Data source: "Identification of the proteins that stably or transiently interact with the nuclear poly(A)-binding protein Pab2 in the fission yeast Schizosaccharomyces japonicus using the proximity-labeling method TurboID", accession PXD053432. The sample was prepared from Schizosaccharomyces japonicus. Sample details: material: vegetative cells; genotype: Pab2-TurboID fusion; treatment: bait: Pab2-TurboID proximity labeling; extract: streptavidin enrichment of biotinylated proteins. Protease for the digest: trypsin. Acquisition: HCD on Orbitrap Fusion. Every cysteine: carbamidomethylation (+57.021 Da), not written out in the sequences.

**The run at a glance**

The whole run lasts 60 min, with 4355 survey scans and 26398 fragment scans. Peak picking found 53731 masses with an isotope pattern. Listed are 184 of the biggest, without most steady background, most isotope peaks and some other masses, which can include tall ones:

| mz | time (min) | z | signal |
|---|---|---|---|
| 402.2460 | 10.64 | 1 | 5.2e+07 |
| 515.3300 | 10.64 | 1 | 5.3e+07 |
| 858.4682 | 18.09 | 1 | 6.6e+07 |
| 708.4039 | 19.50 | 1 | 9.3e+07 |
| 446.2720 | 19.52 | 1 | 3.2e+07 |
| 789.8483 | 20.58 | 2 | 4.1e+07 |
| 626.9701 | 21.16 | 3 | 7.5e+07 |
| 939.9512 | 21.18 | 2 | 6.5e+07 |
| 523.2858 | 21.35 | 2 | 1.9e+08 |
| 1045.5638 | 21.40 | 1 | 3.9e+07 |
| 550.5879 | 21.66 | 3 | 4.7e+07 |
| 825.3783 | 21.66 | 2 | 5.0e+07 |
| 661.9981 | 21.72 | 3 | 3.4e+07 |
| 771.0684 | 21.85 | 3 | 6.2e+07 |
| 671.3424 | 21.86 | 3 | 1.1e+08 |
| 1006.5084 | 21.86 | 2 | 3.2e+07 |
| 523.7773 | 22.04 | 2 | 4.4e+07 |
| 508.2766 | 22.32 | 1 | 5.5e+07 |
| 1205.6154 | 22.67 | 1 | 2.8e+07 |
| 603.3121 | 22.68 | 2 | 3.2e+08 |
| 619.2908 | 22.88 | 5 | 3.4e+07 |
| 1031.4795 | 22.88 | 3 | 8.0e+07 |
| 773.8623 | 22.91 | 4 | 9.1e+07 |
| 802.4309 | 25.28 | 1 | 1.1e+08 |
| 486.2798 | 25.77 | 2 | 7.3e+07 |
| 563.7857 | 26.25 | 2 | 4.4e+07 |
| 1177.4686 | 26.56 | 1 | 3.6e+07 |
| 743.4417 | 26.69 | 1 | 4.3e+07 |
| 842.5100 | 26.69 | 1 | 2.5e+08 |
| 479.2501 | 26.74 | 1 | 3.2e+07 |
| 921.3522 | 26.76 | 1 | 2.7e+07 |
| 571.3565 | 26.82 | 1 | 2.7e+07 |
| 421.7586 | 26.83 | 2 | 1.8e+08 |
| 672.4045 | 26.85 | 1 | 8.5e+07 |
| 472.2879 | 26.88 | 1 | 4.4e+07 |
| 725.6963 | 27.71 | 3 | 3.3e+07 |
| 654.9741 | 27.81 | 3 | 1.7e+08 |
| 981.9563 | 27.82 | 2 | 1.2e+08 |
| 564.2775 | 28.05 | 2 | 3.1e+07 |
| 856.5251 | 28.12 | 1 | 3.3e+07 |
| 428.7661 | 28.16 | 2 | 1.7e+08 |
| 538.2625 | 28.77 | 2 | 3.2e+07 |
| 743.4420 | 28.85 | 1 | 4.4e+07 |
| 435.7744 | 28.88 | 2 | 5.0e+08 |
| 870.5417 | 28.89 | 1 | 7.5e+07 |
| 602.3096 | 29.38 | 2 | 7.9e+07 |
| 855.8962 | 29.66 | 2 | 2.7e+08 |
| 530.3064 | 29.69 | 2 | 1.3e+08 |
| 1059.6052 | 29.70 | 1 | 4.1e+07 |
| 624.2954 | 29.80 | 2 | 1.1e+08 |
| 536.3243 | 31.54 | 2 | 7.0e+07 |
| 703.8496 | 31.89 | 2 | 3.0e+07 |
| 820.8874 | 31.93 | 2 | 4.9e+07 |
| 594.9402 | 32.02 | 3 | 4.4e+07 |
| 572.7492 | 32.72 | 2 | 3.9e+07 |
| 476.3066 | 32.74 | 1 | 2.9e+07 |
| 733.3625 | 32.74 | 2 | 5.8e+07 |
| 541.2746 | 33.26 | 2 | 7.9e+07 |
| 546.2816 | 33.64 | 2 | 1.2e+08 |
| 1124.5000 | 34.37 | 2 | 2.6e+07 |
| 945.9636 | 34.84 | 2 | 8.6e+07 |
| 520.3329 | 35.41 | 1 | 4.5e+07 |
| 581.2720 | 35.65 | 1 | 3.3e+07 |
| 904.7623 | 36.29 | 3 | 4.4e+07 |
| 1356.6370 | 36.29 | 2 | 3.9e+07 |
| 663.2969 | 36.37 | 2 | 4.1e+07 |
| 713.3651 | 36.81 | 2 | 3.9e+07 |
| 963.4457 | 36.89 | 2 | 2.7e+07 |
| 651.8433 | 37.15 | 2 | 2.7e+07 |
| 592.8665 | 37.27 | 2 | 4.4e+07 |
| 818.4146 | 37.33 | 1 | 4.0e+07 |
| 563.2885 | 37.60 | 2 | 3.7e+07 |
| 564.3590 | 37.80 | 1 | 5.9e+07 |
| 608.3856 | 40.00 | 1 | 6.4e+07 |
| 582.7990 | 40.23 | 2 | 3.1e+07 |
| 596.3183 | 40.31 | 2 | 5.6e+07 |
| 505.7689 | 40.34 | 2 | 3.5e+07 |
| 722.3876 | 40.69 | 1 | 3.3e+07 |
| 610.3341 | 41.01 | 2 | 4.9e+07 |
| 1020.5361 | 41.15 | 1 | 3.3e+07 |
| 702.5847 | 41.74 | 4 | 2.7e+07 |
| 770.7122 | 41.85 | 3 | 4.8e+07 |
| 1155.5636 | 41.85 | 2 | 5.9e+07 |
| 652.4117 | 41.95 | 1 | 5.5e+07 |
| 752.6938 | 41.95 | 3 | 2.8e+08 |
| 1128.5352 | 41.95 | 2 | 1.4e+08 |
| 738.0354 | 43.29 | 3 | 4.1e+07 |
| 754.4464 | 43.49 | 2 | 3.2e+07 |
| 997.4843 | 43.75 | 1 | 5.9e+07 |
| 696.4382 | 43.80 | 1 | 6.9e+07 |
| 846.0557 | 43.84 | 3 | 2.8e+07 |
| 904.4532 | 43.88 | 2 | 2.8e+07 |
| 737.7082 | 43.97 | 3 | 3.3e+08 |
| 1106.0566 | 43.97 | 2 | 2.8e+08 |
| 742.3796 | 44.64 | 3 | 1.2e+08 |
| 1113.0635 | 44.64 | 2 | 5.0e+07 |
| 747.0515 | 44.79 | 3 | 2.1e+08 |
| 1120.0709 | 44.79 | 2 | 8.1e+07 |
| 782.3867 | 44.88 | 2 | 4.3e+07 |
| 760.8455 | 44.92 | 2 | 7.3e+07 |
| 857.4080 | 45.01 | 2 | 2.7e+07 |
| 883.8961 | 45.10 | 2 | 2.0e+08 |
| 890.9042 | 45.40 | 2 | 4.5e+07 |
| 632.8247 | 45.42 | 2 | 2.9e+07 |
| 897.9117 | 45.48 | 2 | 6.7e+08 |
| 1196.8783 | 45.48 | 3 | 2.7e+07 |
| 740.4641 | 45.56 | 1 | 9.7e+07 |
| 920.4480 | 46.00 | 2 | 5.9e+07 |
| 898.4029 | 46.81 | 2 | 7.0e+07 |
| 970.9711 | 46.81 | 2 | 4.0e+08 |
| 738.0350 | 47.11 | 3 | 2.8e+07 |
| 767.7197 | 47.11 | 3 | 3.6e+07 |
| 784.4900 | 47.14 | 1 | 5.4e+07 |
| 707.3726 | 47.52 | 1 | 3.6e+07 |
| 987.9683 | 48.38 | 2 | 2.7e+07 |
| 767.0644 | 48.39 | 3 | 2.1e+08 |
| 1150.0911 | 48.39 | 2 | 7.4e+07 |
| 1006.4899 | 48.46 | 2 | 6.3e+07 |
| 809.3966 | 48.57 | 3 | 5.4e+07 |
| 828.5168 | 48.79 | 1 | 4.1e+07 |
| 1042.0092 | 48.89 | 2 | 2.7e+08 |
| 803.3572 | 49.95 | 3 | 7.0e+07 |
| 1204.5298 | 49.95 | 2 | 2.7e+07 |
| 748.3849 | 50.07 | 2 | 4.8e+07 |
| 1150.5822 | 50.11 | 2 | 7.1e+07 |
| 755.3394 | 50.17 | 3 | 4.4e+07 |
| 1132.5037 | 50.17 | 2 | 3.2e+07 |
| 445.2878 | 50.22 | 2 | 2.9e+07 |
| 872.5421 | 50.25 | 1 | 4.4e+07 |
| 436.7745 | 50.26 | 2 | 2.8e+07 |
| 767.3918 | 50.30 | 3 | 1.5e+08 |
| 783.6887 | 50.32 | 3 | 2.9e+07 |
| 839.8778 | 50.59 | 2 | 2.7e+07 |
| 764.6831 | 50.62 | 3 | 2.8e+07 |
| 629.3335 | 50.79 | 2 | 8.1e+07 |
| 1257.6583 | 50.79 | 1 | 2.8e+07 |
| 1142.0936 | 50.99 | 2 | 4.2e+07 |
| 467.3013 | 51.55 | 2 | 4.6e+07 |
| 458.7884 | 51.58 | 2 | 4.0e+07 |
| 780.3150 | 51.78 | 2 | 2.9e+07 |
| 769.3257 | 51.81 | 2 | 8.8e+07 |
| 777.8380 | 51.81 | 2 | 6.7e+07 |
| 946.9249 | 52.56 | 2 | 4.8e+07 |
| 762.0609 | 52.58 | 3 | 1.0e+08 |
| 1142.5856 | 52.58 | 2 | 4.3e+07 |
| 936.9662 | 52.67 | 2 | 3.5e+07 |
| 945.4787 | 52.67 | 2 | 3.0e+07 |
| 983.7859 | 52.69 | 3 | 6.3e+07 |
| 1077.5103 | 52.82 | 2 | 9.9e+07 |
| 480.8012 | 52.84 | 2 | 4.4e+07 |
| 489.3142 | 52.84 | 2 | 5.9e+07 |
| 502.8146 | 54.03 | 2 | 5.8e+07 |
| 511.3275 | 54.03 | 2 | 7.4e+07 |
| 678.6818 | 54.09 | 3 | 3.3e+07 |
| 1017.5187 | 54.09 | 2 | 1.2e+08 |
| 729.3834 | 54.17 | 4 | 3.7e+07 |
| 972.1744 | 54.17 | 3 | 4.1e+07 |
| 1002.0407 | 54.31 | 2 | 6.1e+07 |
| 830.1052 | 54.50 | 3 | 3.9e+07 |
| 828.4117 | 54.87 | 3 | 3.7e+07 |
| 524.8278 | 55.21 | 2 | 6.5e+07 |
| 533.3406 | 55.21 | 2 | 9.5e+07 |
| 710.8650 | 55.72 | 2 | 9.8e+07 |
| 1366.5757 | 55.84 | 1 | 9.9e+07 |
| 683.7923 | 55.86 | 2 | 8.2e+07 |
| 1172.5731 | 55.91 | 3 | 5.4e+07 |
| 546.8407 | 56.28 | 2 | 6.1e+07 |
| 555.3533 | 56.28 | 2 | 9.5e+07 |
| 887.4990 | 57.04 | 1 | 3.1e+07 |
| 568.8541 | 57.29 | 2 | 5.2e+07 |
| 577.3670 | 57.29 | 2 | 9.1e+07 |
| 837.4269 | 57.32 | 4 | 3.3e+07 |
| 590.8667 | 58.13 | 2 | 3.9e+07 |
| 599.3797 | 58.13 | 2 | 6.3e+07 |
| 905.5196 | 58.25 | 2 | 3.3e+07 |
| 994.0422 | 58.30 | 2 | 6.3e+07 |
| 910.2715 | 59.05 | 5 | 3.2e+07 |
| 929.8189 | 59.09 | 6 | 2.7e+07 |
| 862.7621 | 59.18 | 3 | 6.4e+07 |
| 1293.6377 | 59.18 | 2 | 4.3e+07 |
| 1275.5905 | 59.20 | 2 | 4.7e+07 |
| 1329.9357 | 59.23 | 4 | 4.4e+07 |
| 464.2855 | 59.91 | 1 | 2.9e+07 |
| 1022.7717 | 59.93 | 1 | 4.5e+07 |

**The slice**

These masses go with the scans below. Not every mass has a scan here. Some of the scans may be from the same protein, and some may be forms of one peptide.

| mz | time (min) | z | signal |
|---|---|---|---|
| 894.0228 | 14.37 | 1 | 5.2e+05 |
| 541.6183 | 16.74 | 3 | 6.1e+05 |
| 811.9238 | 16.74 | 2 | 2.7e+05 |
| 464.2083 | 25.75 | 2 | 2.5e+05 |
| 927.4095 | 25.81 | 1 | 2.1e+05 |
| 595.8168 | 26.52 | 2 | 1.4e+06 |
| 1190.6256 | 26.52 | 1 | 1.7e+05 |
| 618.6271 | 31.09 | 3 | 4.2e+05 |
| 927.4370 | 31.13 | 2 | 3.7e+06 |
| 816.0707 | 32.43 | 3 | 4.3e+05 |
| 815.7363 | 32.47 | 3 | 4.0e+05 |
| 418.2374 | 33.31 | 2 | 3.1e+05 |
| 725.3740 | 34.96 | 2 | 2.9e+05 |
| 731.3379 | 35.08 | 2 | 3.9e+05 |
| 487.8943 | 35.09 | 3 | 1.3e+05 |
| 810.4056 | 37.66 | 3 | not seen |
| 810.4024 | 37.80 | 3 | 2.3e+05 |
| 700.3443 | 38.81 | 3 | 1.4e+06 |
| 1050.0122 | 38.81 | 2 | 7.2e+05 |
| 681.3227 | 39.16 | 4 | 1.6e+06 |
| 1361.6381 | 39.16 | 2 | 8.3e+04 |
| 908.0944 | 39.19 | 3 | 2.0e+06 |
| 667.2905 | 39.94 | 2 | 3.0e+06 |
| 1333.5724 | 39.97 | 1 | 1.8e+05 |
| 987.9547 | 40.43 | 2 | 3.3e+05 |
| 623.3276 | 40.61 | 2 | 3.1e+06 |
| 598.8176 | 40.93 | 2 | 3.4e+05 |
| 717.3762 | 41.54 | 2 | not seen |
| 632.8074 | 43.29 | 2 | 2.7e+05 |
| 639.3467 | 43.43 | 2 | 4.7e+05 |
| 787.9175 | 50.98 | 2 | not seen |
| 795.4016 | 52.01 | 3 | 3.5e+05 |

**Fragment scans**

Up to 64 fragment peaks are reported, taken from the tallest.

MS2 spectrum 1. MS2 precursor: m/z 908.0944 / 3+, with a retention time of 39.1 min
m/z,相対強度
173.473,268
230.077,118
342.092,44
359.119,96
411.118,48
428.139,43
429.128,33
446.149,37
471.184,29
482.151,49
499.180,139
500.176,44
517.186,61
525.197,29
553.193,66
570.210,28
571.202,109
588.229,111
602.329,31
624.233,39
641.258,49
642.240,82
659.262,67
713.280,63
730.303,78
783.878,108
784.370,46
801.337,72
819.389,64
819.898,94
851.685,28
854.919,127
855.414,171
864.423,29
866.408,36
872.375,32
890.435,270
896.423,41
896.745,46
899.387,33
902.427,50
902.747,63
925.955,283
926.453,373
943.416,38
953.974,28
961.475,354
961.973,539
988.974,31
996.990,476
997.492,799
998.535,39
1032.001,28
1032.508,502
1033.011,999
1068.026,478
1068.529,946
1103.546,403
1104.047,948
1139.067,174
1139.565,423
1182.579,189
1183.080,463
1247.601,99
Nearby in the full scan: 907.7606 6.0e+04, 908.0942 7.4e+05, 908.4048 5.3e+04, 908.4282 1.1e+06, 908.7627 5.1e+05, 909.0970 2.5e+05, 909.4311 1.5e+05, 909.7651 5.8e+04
Top hit: DNESAAAAAAAAAAGFRPNEQQHPSNR
Match confidence: 99%
Other contenders: none close
Protein: G2/M transition checkpoint protein Sum2 (sum2, B6K0S5)
Fragment annotation:
y20^2 isotope	1033.01
y22^2 isotope	1104.05
y21^2 isotope	1068.53
y19^2 isotope	997.49
y18^2 isotope	961.97
y20^2	1032.51
y21^2	1068.03
y19^2	996.99
y24^2 isotope	1183.08
y23^2 isotope	1139.57
y22^2	1103.55
y17^2 isotope	926.45
y18^2	961.48
y17^2	925.96
y16^2	890.44
y24^2	1182.58
y23^2	1139.07
y15^2 isotope	855.41
b5-18	499.18
y15^2	854.92
b2	230.08
b6	588.23
b6-17	571.20
y13^2	783.88
b3	359.12
y14^2 isotope	819.90
b7-17	642.24
b8	730.30
b9	801.34
b7	659.26
y14^2	819.39
b8-17	713.28
b5	517.19
p-17^3	902.43
b7-18	641.26
b3-17	342.09
b4-18	428.14
b11	943.42
b4	446.15
b4-17	429.13
b10	872.38
b6-18	570.21

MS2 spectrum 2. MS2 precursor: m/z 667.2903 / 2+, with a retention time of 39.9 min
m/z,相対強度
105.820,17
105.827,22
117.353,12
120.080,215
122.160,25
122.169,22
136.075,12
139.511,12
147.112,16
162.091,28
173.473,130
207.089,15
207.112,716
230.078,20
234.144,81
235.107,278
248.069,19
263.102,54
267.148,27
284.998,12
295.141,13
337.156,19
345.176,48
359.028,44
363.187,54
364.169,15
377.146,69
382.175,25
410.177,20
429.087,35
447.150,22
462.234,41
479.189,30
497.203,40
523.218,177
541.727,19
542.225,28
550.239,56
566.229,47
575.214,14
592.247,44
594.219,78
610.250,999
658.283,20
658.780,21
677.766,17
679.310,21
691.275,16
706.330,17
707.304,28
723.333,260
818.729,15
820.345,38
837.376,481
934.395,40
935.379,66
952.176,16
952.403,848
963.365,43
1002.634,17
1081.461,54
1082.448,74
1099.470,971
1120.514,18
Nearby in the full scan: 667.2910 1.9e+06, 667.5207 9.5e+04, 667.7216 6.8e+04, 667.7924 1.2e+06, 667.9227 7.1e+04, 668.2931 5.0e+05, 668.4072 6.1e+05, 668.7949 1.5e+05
Top hit: SFFDNISCESK
Match confidence: 99%
Other contenders: none close
Protein: G2/M transition checkpoint protein Sum2 (sum2, B6K0S5)
Fragment annotation:
y5	610.25
y9	1099.47
y8	952.40
a2	207.11
y7	837.38
b2	235.11
y6	723.33
imm F	120.08
y4	523.22
y2	234.14
b5-17	594.22
y9-17	1082.45
FDN internal	377.15
y8-17	935.38
y9^2	550.24
y3	363.19
FD internal	263.10
y9-18	1081.46
y3-18	345.18
b4	497.20
y8-18	934.40
y7-17	820.35
b4-18	479.19
b6-17	707.30
FF-28 internal	267.15
b3	382.18
p-17^2	658.78
DN internal	230.08
p-18^2	658.28
SC internal	248.07
y9-17^2	541.73
y1	147.11
b3-18	364.17
FF internal	295.14

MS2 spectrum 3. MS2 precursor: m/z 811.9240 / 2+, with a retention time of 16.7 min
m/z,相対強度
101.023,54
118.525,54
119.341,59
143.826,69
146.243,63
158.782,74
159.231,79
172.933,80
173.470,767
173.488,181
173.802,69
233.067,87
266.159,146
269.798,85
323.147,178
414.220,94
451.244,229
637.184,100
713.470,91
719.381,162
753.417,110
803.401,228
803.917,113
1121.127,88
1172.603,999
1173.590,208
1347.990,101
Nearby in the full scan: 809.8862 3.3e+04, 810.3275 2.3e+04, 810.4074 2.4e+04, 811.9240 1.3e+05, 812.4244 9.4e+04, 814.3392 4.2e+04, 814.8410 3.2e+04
Top hit: NAHKPFTGVQNNAPK
Match confidence: 90%
Other contenders: none close
Protein: G2/M transition checkpoint protein Sum2 (sum2, B6K0S5)
Fragment annotation:
y11	1172.60
b4	451.24
p-17^2	803.40
b3	323.15
y13^2	719.38
HK internal	266.16
y8^2	414.22

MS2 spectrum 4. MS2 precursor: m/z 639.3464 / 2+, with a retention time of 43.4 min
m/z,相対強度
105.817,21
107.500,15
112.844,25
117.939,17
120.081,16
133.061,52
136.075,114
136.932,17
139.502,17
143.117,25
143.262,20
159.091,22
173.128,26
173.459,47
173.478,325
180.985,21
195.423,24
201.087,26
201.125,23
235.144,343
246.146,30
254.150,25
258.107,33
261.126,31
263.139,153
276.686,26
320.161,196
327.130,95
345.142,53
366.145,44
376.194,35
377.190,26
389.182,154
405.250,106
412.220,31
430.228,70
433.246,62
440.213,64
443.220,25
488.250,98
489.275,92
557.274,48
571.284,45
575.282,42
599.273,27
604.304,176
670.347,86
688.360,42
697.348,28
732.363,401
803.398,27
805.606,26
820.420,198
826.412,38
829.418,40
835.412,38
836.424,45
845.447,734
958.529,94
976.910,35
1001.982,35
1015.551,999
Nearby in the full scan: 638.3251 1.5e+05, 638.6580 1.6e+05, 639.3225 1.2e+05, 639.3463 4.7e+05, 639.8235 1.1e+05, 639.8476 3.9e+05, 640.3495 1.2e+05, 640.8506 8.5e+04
Top hit: YVGILQDINSR
Match confidence: 99%
Other contenders: none close
Protein: G2/M transition checkpoint protein Sum2 (sum2, B6K0S5)
Fragment annotation:
y9	1015.55
y7	845.45
y6	732.36
a2	235.14
b3	320.16
y5	604.30
b2	263.14
imm Y	136.08
a4	405.25
y8	958.53
y4	489.28
b4	433.25
y3	376.19

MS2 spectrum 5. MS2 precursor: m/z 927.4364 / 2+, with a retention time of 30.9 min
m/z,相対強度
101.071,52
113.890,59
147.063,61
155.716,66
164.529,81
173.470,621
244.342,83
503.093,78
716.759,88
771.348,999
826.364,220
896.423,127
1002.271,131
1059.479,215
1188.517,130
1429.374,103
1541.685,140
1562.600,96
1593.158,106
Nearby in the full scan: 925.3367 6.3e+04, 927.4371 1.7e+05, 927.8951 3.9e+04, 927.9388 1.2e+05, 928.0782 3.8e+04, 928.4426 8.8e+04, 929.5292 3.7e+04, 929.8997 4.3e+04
Top hit: LAQPQQEYDFASSNQK
Match confidence: 90%
Other contenders: none close
Protein: G2/M transition checkpoint protein Sum2 (sum2, B6K0S5)
Fragment annotation:
y13^2	771.35
y14-18^2	826.36
y9	1059.48
y13	1541.69
y10	1188.52
y8	896.42
imm Q	101.07

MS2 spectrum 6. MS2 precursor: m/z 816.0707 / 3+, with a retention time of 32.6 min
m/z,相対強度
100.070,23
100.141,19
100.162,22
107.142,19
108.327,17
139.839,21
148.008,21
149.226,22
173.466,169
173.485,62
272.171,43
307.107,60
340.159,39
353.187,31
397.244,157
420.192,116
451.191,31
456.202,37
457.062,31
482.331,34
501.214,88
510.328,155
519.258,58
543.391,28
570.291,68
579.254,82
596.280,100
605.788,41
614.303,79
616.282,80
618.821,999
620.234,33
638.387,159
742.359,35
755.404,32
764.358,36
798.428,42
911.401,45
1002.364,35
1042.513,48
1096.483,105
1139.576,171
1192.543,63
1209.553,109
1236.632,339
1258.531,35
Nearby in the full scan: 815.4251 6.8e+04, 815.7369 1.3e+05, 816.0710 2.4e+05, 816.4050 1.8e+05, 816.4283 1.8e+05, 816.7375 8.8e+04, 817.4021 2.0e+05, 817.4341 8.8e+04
Top hit: NGPAGAGAPAM(ox)ANIPPASEVNQAAPR picked at isotope +1
Match confidence: 90%
Other contenders: none close
Protein: G2/M transition checkpoint protein Sum2 (sum2, B6K0S5)
Fragment annotation:
y12^2	618.82
y12	1236.63
y11	1139.58
b14	1209.55
b13	1096.48
b8	596.28
PAM(ox)AN internal	501.21
b8-17	579.25
y11^2	570.29
b14-17	1192.54
y10	1042.51
b11	911.40
y2	272.17
b4	340.16
b10	764.36
y7	755.40
b6-17	451.19

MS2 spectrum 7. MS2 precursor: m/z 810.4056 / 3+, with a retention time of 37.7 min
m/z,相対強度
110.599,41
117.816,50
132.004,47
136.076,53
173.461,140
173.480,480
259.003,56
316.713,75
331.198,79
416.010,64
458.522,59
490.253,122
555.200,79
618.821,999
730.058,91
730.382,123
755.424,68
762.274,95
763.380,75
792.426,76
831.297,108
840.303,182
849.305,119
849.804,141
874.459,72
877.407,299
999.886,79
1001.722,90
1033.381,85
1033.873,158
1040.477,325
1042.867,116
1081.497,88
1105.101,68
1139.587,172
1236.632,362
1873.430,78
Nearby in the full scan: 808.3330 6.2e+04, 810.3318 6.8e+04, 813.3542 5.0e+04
Top hit: NGPAGAGAPAMANIPPASEVNQAAPR
Match confidence: 60%
Other contenders: none close
Protein: G2/M transition checkpoint protein Sum2 (sum2, B6K0S5), if the peptide is right
Fragment annotation:
y12^2	618.82
y12	1236.63
b11-18	877.41
y11	1139.59
y7	755.42

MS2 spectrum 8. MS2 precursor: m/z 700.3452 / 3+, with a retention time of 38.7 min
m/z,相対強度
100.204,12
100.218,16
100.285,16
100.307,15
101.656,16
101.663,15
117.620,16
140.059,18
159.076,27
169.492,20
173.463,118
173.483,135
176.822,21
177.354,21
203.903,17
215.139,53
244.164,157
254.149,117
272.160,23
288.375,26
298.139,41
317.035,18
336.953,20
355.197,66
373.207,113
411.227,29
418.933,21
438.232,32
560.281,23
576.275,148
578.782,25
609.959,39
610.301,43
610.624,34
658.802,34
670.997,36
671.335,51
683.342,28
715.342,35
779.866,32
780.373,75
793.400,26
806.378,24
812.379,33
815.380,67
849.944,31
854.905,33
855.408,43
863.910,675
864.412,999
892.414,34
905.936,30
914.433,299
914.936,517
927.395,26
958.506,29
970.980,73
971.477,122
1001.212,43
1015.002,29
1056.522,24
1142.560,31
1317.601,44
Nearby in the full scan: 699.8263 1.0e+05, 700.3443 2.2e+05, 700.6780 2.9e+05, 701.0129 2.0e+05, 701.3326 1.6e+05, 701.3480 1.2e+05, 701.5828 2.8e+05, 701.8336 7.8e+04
Top hit: ASITPAELSSSKDEFYEPK
Match confidence: 99%
Other contenders: none close
Protein: G2/M transition checkpoint protein Sum2 (sum2, B6K0S5)
Fragment annotation:
b16^2 isotope	864.41
b16^2	863.91
y16^2 isotope	914.94
y16^2	914.43
y2	244.16
y17^2 isotope	971.48
b3-18	254.15
b4	373.21
y17^2	970.98
y14^2	815.38
b4-18	355.20
b16-18^2 isotope	855.41
PAE internal	298.14
y16^3	609.96
y12^2	715.34
y11^2	658.80
y6	812.38
b16-18^2	854.91
y13^2	779.87
y5	683.34
b2	159.08
y14-18^2	806.38
b3	272.16

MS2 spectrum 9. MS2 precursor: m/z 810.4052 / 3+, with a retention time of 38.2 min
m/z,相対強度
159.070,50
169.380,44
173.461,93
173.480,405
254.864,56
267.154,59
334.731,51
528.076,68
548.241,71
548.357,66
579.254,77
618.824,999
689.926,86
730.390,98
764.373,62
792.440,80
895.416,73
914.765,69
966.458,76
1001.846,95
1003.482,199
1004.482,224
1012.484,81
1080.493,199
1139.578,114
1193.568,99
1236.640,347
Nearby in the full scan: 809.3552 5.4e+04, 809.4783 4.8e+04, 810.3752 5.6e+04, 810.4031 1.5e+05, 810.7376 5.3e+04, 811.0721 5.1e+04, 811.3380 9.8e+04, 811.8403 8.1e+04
Top hit: NGPAGAGAPAMANIPPASEVNQAAPR
Match confidence: 60%
Other contenders: none close
Protein: G2/M transition checkpoint protein Sum2 (sum2, B6K0S5), if the peptide is right
Fragment annotation:
y12^2	618.82
y12	1236.64
b13	1080.49
y11	1139.58
b14	1193.57
b8-17	579.25
b12	966.46
b11	895.42
b10	764.37

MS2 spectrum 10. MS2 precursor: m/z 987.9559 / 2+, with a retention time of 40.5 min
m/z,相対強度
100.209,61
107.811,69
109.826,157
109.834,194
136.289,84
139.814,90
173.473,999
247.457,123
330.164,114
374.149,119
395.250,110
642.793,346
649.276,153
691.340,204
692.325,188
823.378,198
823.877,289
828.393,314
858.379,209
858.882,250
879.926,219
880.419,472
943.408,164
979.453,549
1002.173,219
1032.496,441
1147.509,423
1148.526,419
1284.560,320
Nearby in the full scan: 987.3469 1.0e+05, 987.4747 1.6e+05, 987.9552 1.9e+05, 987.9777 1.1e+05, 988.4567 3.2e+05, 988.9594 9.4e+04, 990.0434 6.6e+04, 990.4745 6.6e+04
Top hit: TDIFDVHN(deam)GVQVSEEER
Match confidence: 90%
Other contenders: none close
Protein: Splicing factor Sap114 (sap114, B6K6I5)
Fragment annotation:
p-17^2	979.45
y9	1032.50
y10	1147.51
y11^2	642.79
y11	1284.56
b7	828.39
y14^2 isotope	823.88
y15^2	879.93
y7-18	858.38
b6	691.34
y14^2	823.38
y12^2	692.33
b8	943.41
y5	649.28
b3	330.16

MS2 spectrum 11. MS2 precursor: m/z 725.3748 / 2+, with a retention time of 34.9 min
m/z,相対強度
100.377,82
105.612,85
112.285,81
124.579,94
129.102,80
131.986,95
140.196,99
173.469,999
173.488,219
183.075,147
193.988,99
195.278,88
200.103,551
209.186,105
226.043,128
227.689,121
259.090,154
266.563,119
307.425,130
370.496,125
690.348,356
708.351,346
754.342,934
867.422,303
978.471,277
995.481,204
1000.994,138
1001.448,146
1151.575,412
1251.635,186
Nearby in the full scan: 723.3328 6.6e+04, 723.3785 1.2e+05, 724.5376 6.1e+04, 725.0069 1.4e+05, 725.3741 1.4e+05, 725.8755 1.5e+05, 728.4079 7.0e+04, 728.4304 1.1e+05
Top hit: AQVGVQLPAEYM(ox)K
Match confidence: 90%
Other contenders: none close
Protein: Splicing factor Sap114 (sap114, B6K6I5)
Fragment annotation:
y6	754.34
b2	200.10
y10	1151.58
y6-64	690.35
y7	867.42
y8-17	978.47
y8	995.48
b2-17	183.08
y1-18	129.10

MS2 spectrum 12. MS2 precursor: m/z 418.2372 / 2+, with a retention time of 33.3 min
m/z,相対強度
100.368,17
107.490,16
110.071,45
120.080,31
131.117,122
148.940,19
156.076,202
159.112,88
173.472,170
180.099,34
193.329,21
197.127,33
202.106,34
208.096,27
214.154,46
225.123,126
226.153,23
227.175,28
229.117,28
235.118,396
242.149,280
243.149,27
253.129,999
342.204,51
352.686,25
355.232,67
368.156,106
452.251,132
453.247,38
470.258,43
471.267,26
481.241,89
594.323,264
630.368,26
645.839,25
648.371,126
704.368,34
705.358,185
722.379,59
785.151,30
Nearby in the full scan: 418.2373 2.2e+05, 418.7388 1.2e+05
Top hit: IQLLDPH
Match confidence: 99%
Other contenders: none close
Protein: Splicing factor Sap114 (sap114, B6K6I5)
Fragment annotation:
y2	253.13
y2-18	235.12
b2	242.15
y5	594.32
y1	156.08
y6-17	705.36
b2-17	225.12
y3	368.16
y4	481.24
b3	355.23
y6	722.38
LLD internal	342.20
a2	214.15
imm H	110.07
QLLD internal	470.26
y6-18	704.37
LL internal	227.18
LD internal	229.12
y6-18^2	352.69

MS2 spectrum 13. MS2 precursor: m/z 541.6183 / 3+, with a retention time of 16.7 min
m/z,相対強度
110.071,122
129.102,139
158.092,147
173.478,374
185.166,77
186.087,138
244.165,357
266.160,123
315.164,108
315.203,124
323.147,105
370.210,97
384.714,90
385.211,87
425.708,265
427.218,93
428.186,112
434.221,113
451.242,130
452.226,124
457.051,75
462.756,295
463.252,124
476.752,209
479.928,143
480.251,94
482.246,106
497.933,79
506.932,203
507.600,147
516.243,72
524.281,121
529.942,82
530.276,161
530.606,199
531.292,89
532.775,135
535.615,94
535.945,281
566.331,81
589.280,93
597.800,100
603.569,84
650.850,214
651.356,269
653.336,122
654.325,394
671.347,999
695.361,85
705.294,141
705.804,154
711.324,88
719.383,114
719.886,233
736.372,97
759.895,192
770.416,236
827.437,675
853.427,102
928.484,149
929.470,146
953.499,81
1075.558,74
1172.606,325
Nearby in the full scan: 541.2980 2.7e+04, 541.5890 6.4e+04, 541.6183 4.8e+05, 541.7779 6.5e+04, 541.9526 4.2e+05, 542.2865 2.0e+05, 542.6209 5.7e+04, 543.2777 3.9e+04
Same neutral mass as scan 3, at another charge and at about the same time. Recurring here: that scan's b3, b4, y11 and y13^2.
Top hit: NAHKPFTGVQNNAPK
Match confidence: 99%
Other contenders: none close
Protein: G2/M transition checkpoint protein Sum2 (sum2, B6K0S5)
Fragment annotation:
y6	671.35
y8	827.44
y6-17	654.33
y2	244.17
y11	1172.61
p-17^3	535.95
y12^2 isotope	651.36
y7	770.42
y12^2	650.85
b9^2	476.75
b5-18	530.28
y9	928.48
a2	158.09
y13^3	479.93
y1-18	129.10
b2	186.09
b4	451.24
y3	315.20
HK internal	266.16
imm H	110.07
y13^2	719.38
b4-17	434.22
QNNA internal	428.19
b3	323.15
b8	853.43
b11^2	597.80
p-18^3	535.62
b8^2	427.22
b6	695.36
y10	1075.56

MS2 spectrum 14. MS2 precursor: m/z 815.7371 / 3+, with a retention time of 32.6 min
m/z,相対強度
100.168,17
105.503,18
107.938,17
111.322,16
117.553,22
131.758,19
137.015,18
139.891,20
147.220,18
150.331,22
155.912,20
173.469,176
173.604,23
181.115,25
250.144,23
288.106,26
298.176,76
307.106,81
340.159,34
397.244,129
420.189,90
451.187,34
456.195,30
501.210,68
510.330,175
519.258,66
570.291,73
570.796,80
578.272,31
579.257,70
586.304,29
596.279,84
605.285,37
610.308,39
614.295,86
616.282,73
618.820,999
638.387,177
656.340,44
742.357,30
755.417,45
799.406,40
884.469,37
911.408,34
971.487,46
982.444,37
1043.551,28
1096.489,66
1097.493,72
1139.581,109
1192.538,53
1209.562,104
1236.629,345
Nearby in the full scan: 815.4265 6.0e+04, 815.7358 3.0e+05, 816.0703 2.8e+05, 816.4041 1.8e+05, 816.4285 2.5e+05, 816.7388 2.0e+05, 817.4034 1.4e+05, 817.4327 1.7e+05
Top hit: NGPAGAGAPAM(ox)ANIPPASEVNQAAPR
Match confidence: 90%
Other contenders: none close
Protein: G2/M transition checkpoint protein Sum2 (sum2, B6K0S5)
Fragment annotation:
y12^2	618.82
y12	1236.63
y11	1139.58
b14	1209.56
PAM(ox)ANI internal	614.30
b8	596.28
y11^2 isotope	570.80
y11^2	570.29
b13 isotope	1097.49
b8-17	579.26
PAM(ox)AN internal	501.21
b13	1096.49
b14-17	1192.54
y9	971.49
y7	755.42
y6	656.34
y12-17^2	610.31
b12	982.44
y8	884.47
b11	911.41
b4	340.16
b6-17	451.19
b8-18	578.27

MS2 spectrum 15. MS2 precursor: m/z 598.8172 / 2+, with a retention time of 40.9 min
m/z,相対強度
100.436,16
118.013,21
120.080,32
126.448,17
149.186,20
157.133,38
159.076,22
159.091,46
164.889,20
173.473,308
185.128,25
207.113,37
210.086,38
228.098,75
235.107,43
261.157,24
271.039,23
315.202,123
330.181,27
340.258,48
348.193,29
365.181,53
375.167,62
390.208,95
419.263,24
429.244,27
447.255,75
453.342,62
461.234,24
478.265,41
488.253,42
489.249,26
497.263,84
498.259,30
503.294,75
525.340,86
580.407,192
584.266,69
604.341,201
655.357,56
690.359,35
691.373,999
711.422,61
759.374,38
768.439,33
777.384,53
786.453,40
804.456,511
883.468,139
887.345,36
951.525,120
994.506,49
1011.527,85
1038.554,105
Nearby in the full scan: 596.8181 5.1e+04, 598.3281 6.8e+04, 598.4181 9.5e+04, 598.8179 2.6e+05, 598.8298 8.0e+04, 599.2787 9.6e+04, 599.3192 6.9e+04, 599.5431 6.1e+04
Top hit: GTSFLSTISQR
Match confidence: 99%
Other contenders: none close
Protein: Splicing factor Sap114 (sap114, B6K6I5)
Fragment annotation:
y6	691.37
y7	804.46
y5	604.34
y8	951.53
y9	1038.55
y3	390.21
b3-18	228.10
y4	503.29
b4-18	375.17
SF internal	235.11
b5-18	488.25
y7-18	786.45
SF-28 internal	207.11
imm F	120.08
SFL internal	348.19
SFL-18 internal	330.18
FL internal	261.16
b2	159.08

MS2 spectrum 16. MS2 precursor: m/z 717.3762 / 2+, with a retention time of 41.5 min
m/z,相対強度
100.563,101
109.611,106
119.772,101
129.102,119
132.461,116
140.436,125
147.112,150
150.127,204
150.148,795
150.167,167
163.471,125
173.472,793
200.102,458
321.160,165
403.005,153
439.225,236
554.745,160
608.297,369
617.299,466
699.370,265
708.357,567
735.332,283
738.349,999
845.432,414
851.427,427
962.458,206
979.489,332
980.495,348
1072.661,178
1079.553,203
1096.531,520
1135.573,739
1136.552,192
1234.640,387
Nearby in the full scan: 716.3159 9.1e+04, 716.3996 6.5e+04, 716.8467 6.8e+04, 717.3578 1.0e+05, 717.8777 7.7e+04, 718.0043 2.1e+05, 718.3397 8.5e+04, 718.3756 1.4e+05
Against scan 11, the neutral mass is about 16.00 Da lighter. Shared peaks include that scan's b2. Shifted by that mass: scan 11's y6 to 738.35, y7 to 851.43, y8 to 979.49, y10 to 1135.57.
Top hit: AQVGVQLPAEYMK
Match confidence: 99%
Other contenders: none close
Protein: Splicing factor Sap114 (sap114, B6K6I5)
Fragment annotation:
y6	738.35
y10	1135.57
b2	200.10
y7	851.43
y11	1234.64
y8 isotope	980.50
y8	979.49
y8-17	962.46
y1	147.11
y1-18	129.10

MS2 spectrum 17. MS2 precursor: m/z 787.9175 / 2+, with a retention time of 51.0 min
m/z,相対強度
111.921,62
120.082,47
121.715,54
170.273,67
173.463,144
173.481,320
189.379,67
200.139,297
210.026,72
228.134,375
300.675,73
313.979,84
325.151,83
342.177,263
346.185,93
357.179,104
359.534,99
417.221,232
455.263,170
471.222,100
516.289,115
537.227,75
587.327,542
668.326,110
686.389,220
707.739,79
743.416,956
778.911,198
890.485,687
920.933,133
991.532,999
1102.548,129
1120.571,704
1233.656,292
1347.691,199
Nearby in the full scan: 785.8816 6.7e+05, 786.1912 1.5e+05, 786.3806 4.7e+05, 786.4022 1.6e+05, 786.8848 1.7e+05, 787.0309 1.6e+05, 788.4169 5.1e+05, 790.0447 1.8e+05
Top hit: NLNLETFGVAVAGNR
Match confidence: 99%
Other contenders: none close
Protein: G2/M transition checkpoint protein Sum2 (sum2, B6K0S5)
Fragment annotation:
y10	991.53
y8	743.42
y11	1120.57
y9	890.49
y6	587.33
b2	228.13
a2	200.14
y12	1233.66
b3	342.18
y4	417.22
y7	686.39
y13	1347.69
p-18^2	778.91
b4	455.26
y5	516.29
b6-17	668.33
NLE internal	357.18
y3	346.19
b3-17	325.15
imm F	120.08

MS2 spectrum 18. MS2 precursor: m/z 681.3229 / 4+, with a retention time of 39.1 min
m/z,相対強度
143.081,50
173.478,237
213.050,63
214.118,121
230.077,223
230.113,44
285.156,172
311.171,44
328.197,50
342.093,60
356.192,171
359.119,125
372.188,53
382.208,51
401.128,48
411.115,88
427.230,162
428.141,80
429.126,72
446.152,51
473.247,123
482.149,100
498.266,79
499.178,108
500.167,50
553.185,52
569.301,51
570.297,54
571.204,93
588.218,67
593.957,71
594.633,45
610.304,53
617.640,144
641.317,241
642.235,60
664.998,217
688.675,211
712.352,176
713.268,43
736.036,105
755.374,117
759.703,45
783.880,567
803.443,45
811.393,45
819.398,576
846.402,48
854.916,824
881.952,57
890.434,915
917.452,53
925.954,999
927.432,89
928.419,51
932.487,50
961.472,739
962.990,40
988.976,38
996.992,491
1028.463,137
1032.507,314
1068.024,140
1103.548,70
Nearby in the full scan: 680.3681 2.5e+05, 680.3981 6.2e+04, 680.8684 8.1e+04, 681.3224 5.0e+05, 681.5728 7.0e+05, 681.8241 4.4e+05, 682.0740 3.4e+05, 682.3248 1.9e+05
The same neutral mass as scan 1, at another charge and at about the same time. Recurring here: that scan's y15^2, y16^2, y17^2, y18^2, y19^2, y20^2, y21^2 and y22^2.
Top hit: DNESAAAAAAAAAAGFRPNEQQHPSNR
Match confidence: 99%
Other contenders: none close
Protein: G2/M transition checkpoint protein Sum2 (sum2, B6K0S5)
Fragment annotation:
y17^2	925.95
y16^2	890.43
y15^2	854.92
y18^2	961.47
y14^2	819.40
y13^2	783.88
y19^2	996.99
y20^2	1032.51
y18^3	641.32
b2	230.08
y19^3	665.00
y20^3	688.68
y21^3	712.35
AAAA internal	285.16
y17^3	617.64
y21^2	1068.02
b3	359.12
y4	473.25
AAA internal	214.12
y12^2	755.37
b5-18	499.18
y22^3	736.04
b6-17	571.20
b4-18	428.14
b4-17	429.13
y16^3	593.96
y22^2	1103.55
b6	588.22
b2-17	213.05
b3-17	342.09
b7-17	642.24
y5	610.30
b4	446.15
b5-17	500.17
AA internal	143.08
y15-17^2	846.40
y23^3	759.70
SAA internal	230.11
b8-17	713.27

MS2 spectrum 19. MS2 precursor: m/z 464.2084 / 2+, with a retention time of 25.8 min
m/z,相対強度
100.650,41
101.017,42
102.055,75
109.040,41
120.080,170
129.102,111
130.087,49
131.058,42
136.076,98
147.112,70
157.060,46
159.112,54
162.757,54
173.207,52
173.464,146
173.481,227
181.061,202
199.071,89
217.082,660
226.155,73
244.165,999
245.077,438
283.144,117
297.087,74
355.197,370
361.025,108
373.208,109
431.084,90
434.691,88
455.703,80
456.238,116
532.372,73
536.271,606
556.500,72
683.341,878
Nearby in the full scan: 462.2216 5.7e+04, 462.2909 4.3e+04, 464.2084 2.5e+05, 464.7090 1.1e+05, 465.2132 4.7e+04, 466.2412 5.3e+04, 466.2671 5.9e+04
Top hit: DEFYEPK
Match confidence: 99%
Other contenders: none close
Protein: G2/M transition checkpoint protein Sum2 (sum2, B6K0S5)
Fragment annotation:
y2	244.17
y5	683.34
a2	217.08
y4	536.27
b2	245.08
y3-18	355.20
imm F	120.08
y1-18	129.10
y3	373.21
imm Y	136.08
imm E	102.06
y2-18	226.16
y1	147.11
y1-17	130.09

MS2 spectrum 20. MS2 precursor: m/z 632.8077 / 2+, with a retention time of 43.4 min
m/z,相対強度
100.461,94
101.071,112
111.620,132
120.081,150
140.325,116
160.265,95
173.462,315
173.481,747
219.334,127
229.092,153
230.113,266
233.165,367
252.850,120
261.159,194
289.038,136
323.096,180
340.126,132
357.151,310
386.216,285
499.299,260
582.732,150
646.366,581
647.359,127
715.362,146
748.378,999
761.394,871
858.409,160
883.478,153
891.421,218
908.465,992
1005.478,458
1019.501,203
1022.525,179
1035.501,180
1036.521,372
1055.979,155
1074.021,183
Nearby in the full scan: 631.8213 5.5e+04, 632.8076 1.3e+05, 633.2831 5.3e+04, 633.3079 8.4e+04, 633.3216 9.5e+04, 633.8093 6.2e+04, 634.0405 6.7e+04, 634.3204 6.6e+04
Top hit: NNQFDFLRPN
Match confidence: 99%
Other contenders: none close
Protein: Splicing factor Sap114 (sap114, B6K6I5)
Fragment annotation:
y7	908.47
y6	761.39
y5	646.37
y8	1036.52
FL-28 internal	233.17
b3	357.15
y3	386.22
y2	230.11
y4	499.30
y8-17	1019.50
FL internal	261.16
b8	1035.50
b2	229.09
imm F	120.08
b3-17	340.13
imm Q	101.07

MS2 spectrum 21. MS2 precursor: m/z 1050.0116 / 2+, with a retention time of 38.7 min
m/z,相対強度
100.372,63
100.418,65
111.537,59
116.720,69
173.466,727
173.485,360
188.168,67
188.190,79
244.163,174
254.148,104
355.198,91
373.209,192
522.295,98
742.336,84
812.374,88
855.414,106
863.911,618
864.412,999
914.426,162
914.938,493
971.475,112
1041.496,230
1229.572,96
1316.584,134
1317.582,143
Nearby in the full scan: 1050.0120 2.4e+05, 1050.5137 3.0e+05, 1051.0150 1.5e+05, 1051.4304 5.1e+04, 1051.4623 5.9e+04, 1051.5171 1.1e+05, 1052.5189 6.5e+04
Same neutral mass as scan 8, in a different charge state and at about the same time. The peaks in common include scan 8's b4, b16^2, y2, y6 and y16^2.
Top hit: ASITPAELSSSKDEFYEPK
Match confidence: 90%
Other contenders: none close
Protein: G2/M transition checkpoint protein Sum2 (sum2, B6K0S5)
Fragment annotation:
b16^2 isotope	864.41
b16^2	863.91
p-17^2	1041.50
b4	373.21
y2	244.16
y16^2	914.43
y11 isotope	1317.58
y11	1316.58
b3-18	254.15
y10	1229.57
b4-18	355.20
y6	812.37

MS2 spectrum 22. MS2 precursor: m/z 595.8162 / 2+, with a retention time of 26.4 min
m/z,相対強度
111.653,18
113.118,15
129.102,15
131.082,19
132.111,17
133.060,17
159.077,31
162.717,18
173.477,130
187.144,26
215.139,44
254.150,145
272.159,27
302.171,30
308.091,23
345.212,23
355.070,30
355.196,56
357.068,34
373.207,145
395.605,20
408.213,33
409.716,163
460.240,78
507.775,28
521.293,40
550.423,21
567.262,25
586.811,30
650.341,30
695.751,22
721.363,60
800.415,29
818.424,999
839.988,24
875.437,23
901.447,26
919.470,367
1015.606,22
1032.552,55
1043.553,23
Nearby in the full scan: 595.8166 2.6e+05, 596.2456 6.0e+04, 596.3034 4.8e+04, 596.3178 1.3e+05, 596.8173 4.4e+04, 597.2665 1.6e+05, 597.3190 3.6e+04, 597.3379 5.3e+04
Against scan 8, this peptide measures about 908.40 Da lighter. Recurring here: that scan's b2, b3 and b4. Moved by the same mass, divided by the ion's charge: scan 8's y16^2 to 460.24 (y9^2 here).
Top hit: ASITPAELSSSK
Match confidence: 99%
Other contenders: none close
Protein: G2/M transition checkpoint protein Sum2 (sum2, B6K0S5)
Fragment annotation:
y8	818.42
y9	919.47
y8^2	409.72
b4	373.21
b3-18	254.15
y9^2	460.24
y7	721.36
b4-18	355.20
y10	1032.55
IT internal	215.14
y5	521.29
y4	408.21
b2	159.08
SIT internal	302.17
p-18^2	586.81
y6	650.34
y8-18	800.42
y10-18^2	507.78
b3	272.16
IT-28 internal	187.14
y9-18	901.45
a4	345.21
a2	131.08
y1-18	129.10

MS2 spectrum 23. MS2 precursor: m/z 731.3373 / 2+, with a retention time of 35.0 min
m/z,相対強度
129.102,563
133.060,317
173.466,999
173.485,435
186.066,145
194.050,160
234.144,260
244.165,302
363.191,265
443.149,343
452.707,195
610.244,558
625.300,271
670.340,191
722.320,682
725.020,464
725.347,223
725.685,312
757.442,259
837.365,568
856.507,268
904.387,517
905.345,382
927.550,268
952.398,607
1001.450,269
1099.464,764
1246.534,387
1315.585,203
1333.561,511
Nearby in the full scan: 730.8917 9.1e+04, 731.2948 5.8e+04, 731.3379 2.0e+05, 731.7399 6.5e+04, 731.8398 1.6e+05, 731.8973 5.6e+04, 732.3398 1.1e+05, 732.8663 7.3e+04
Against scan 2, this peptide measures about 128.09 Da heavier. The peaks in common include that scan's y2, y3, y5, y7, y8 and y9. Moved by the same mass: scan 2's b4 to 625.30 (b5 here).
Top hit: KSFFDNISCESK
Match confidence: 99%
Other contenders: none close
Protein: G2/M transition checkpoint protein Sum2 (sum2, B6K0S5)
Fragment annotation:
y9	1099.46
p-18^2	722.32
y8	952.40
y7	837.37
y1-18	129.10
y5	610.24
y11	1333.56
y10	1246.53
b5	625.30
y3	363.19
y2	234.14

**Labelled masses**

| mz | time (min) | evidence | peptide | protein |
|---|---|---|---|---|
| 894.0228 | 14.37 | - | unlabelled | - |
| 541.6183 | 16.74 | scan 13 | NAHKPFTGVQNNAPK | sum2 |
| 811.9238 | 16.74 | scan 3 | NAHKPFTGVQNNAPK | sum2 |
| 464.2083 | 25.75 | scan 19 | DEFYEPK | sum2 |
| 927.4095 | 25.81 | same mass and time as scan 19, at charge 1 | DEFYEPK | sum2 |
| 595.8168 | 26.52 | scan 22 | ASITPAELSSSK | sum2 |
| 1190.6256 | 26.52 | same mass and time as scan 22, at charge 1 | ASITPAELSSSK | sum2 |
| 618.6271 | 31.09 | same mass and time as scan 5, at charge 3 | LAQPQQEYDFASSNQK | sum2 |
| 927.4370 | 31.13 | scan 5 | LAQPQQEYDFASSNQK | sum2 |
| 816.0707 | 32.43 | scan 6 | NGPAGAGAPAM(ox)ANIPPASEVNQAAPR picked at isotope +1 | sum2 |
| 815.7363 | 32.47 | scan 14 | NGPAGAGAPAM(ox)ANIPPASEVNQAAPR | sum2 |
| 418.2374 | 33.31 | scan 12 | IQLLDPH | sap114 |
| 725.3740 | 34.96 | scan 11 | AQVGVQLPAEYM(ox)K | sap114 |
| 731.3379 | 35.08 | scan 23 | KSFFDNISCESK | sum2 |
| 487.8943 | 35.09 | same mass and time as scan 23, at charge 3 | KSFFDNISCESK | sum2 |
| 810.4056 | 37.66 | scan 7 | NGPAGAGAPAMANIPPASEVNQAAPR (uncertain) | sum2, if the peptide is right |
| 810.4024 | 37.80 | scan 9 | NGPAGAGAPAMANIPPASEVNQAAPR (uncertain) | sum2, if the peptide is right |
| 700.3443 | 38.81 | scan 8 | ASITPAELSSSKDEFYEPK | sum2 |
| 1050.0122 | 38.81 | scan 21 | ASITPAELSSSKDEFYEPK | sum2 |
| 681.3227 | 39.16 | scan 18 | DNESAAAAAAAAAAGFRPNEQQHPSNR | sum2 |
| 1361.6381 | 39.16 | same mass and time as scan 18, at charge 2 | DNESAAAAAAAAAAGFRPNEQQHPSNR | sum2 |
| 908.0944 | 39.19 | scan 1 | DNESAAAAAAAAAAGFRPNEQQHPSNR | sum2 |
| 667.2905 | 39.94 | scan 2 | SFFDNISCESK | sum2 |
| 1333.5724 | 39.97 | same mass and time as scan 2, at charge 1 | SFFDNISCESK | sum2 |
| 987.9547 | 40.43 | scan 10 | TDIFDVHN(deam)GVQVSEEER | sap114 |
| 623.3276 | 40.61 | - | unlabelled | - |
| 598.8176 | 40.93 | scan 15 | GTSFLSTISQR | sap114 |
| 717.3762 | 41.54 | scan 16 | AQVGVQLPAEYMK | sap114 |
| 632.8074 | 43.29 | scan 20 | NNQFDFLRPN | sap114 |
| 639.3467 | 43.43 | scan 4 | YVGILQDINSR | sum2 |
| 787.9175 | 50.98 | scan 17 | NLNLETFGVAVAGNR | sum2 |
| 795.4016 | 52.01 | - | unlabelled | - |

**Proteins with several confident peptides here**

- Scans 1, 2, 3, 4, 5, 6, 8, 13, 14, 17, 18, 19, 21, 22 and 23: 11 peptides of G2/M transition checkpoint protein Sum2 (sum2, B6K0S5). These scans cover residues 19-29, 219-244, 256-282, 285-315, 321-351 and 369-383 of its 439 residues. Scans 7 and 9 may belong here too.
- Scans 10, 11, 12, 15, 16 and 20: 5 peptides of Splicing factor Sap114 (sap114, B6K6I5). These scans cover residues 156-166, 170-179, 323-335, 400-406 and 440-456 of its 476 residues.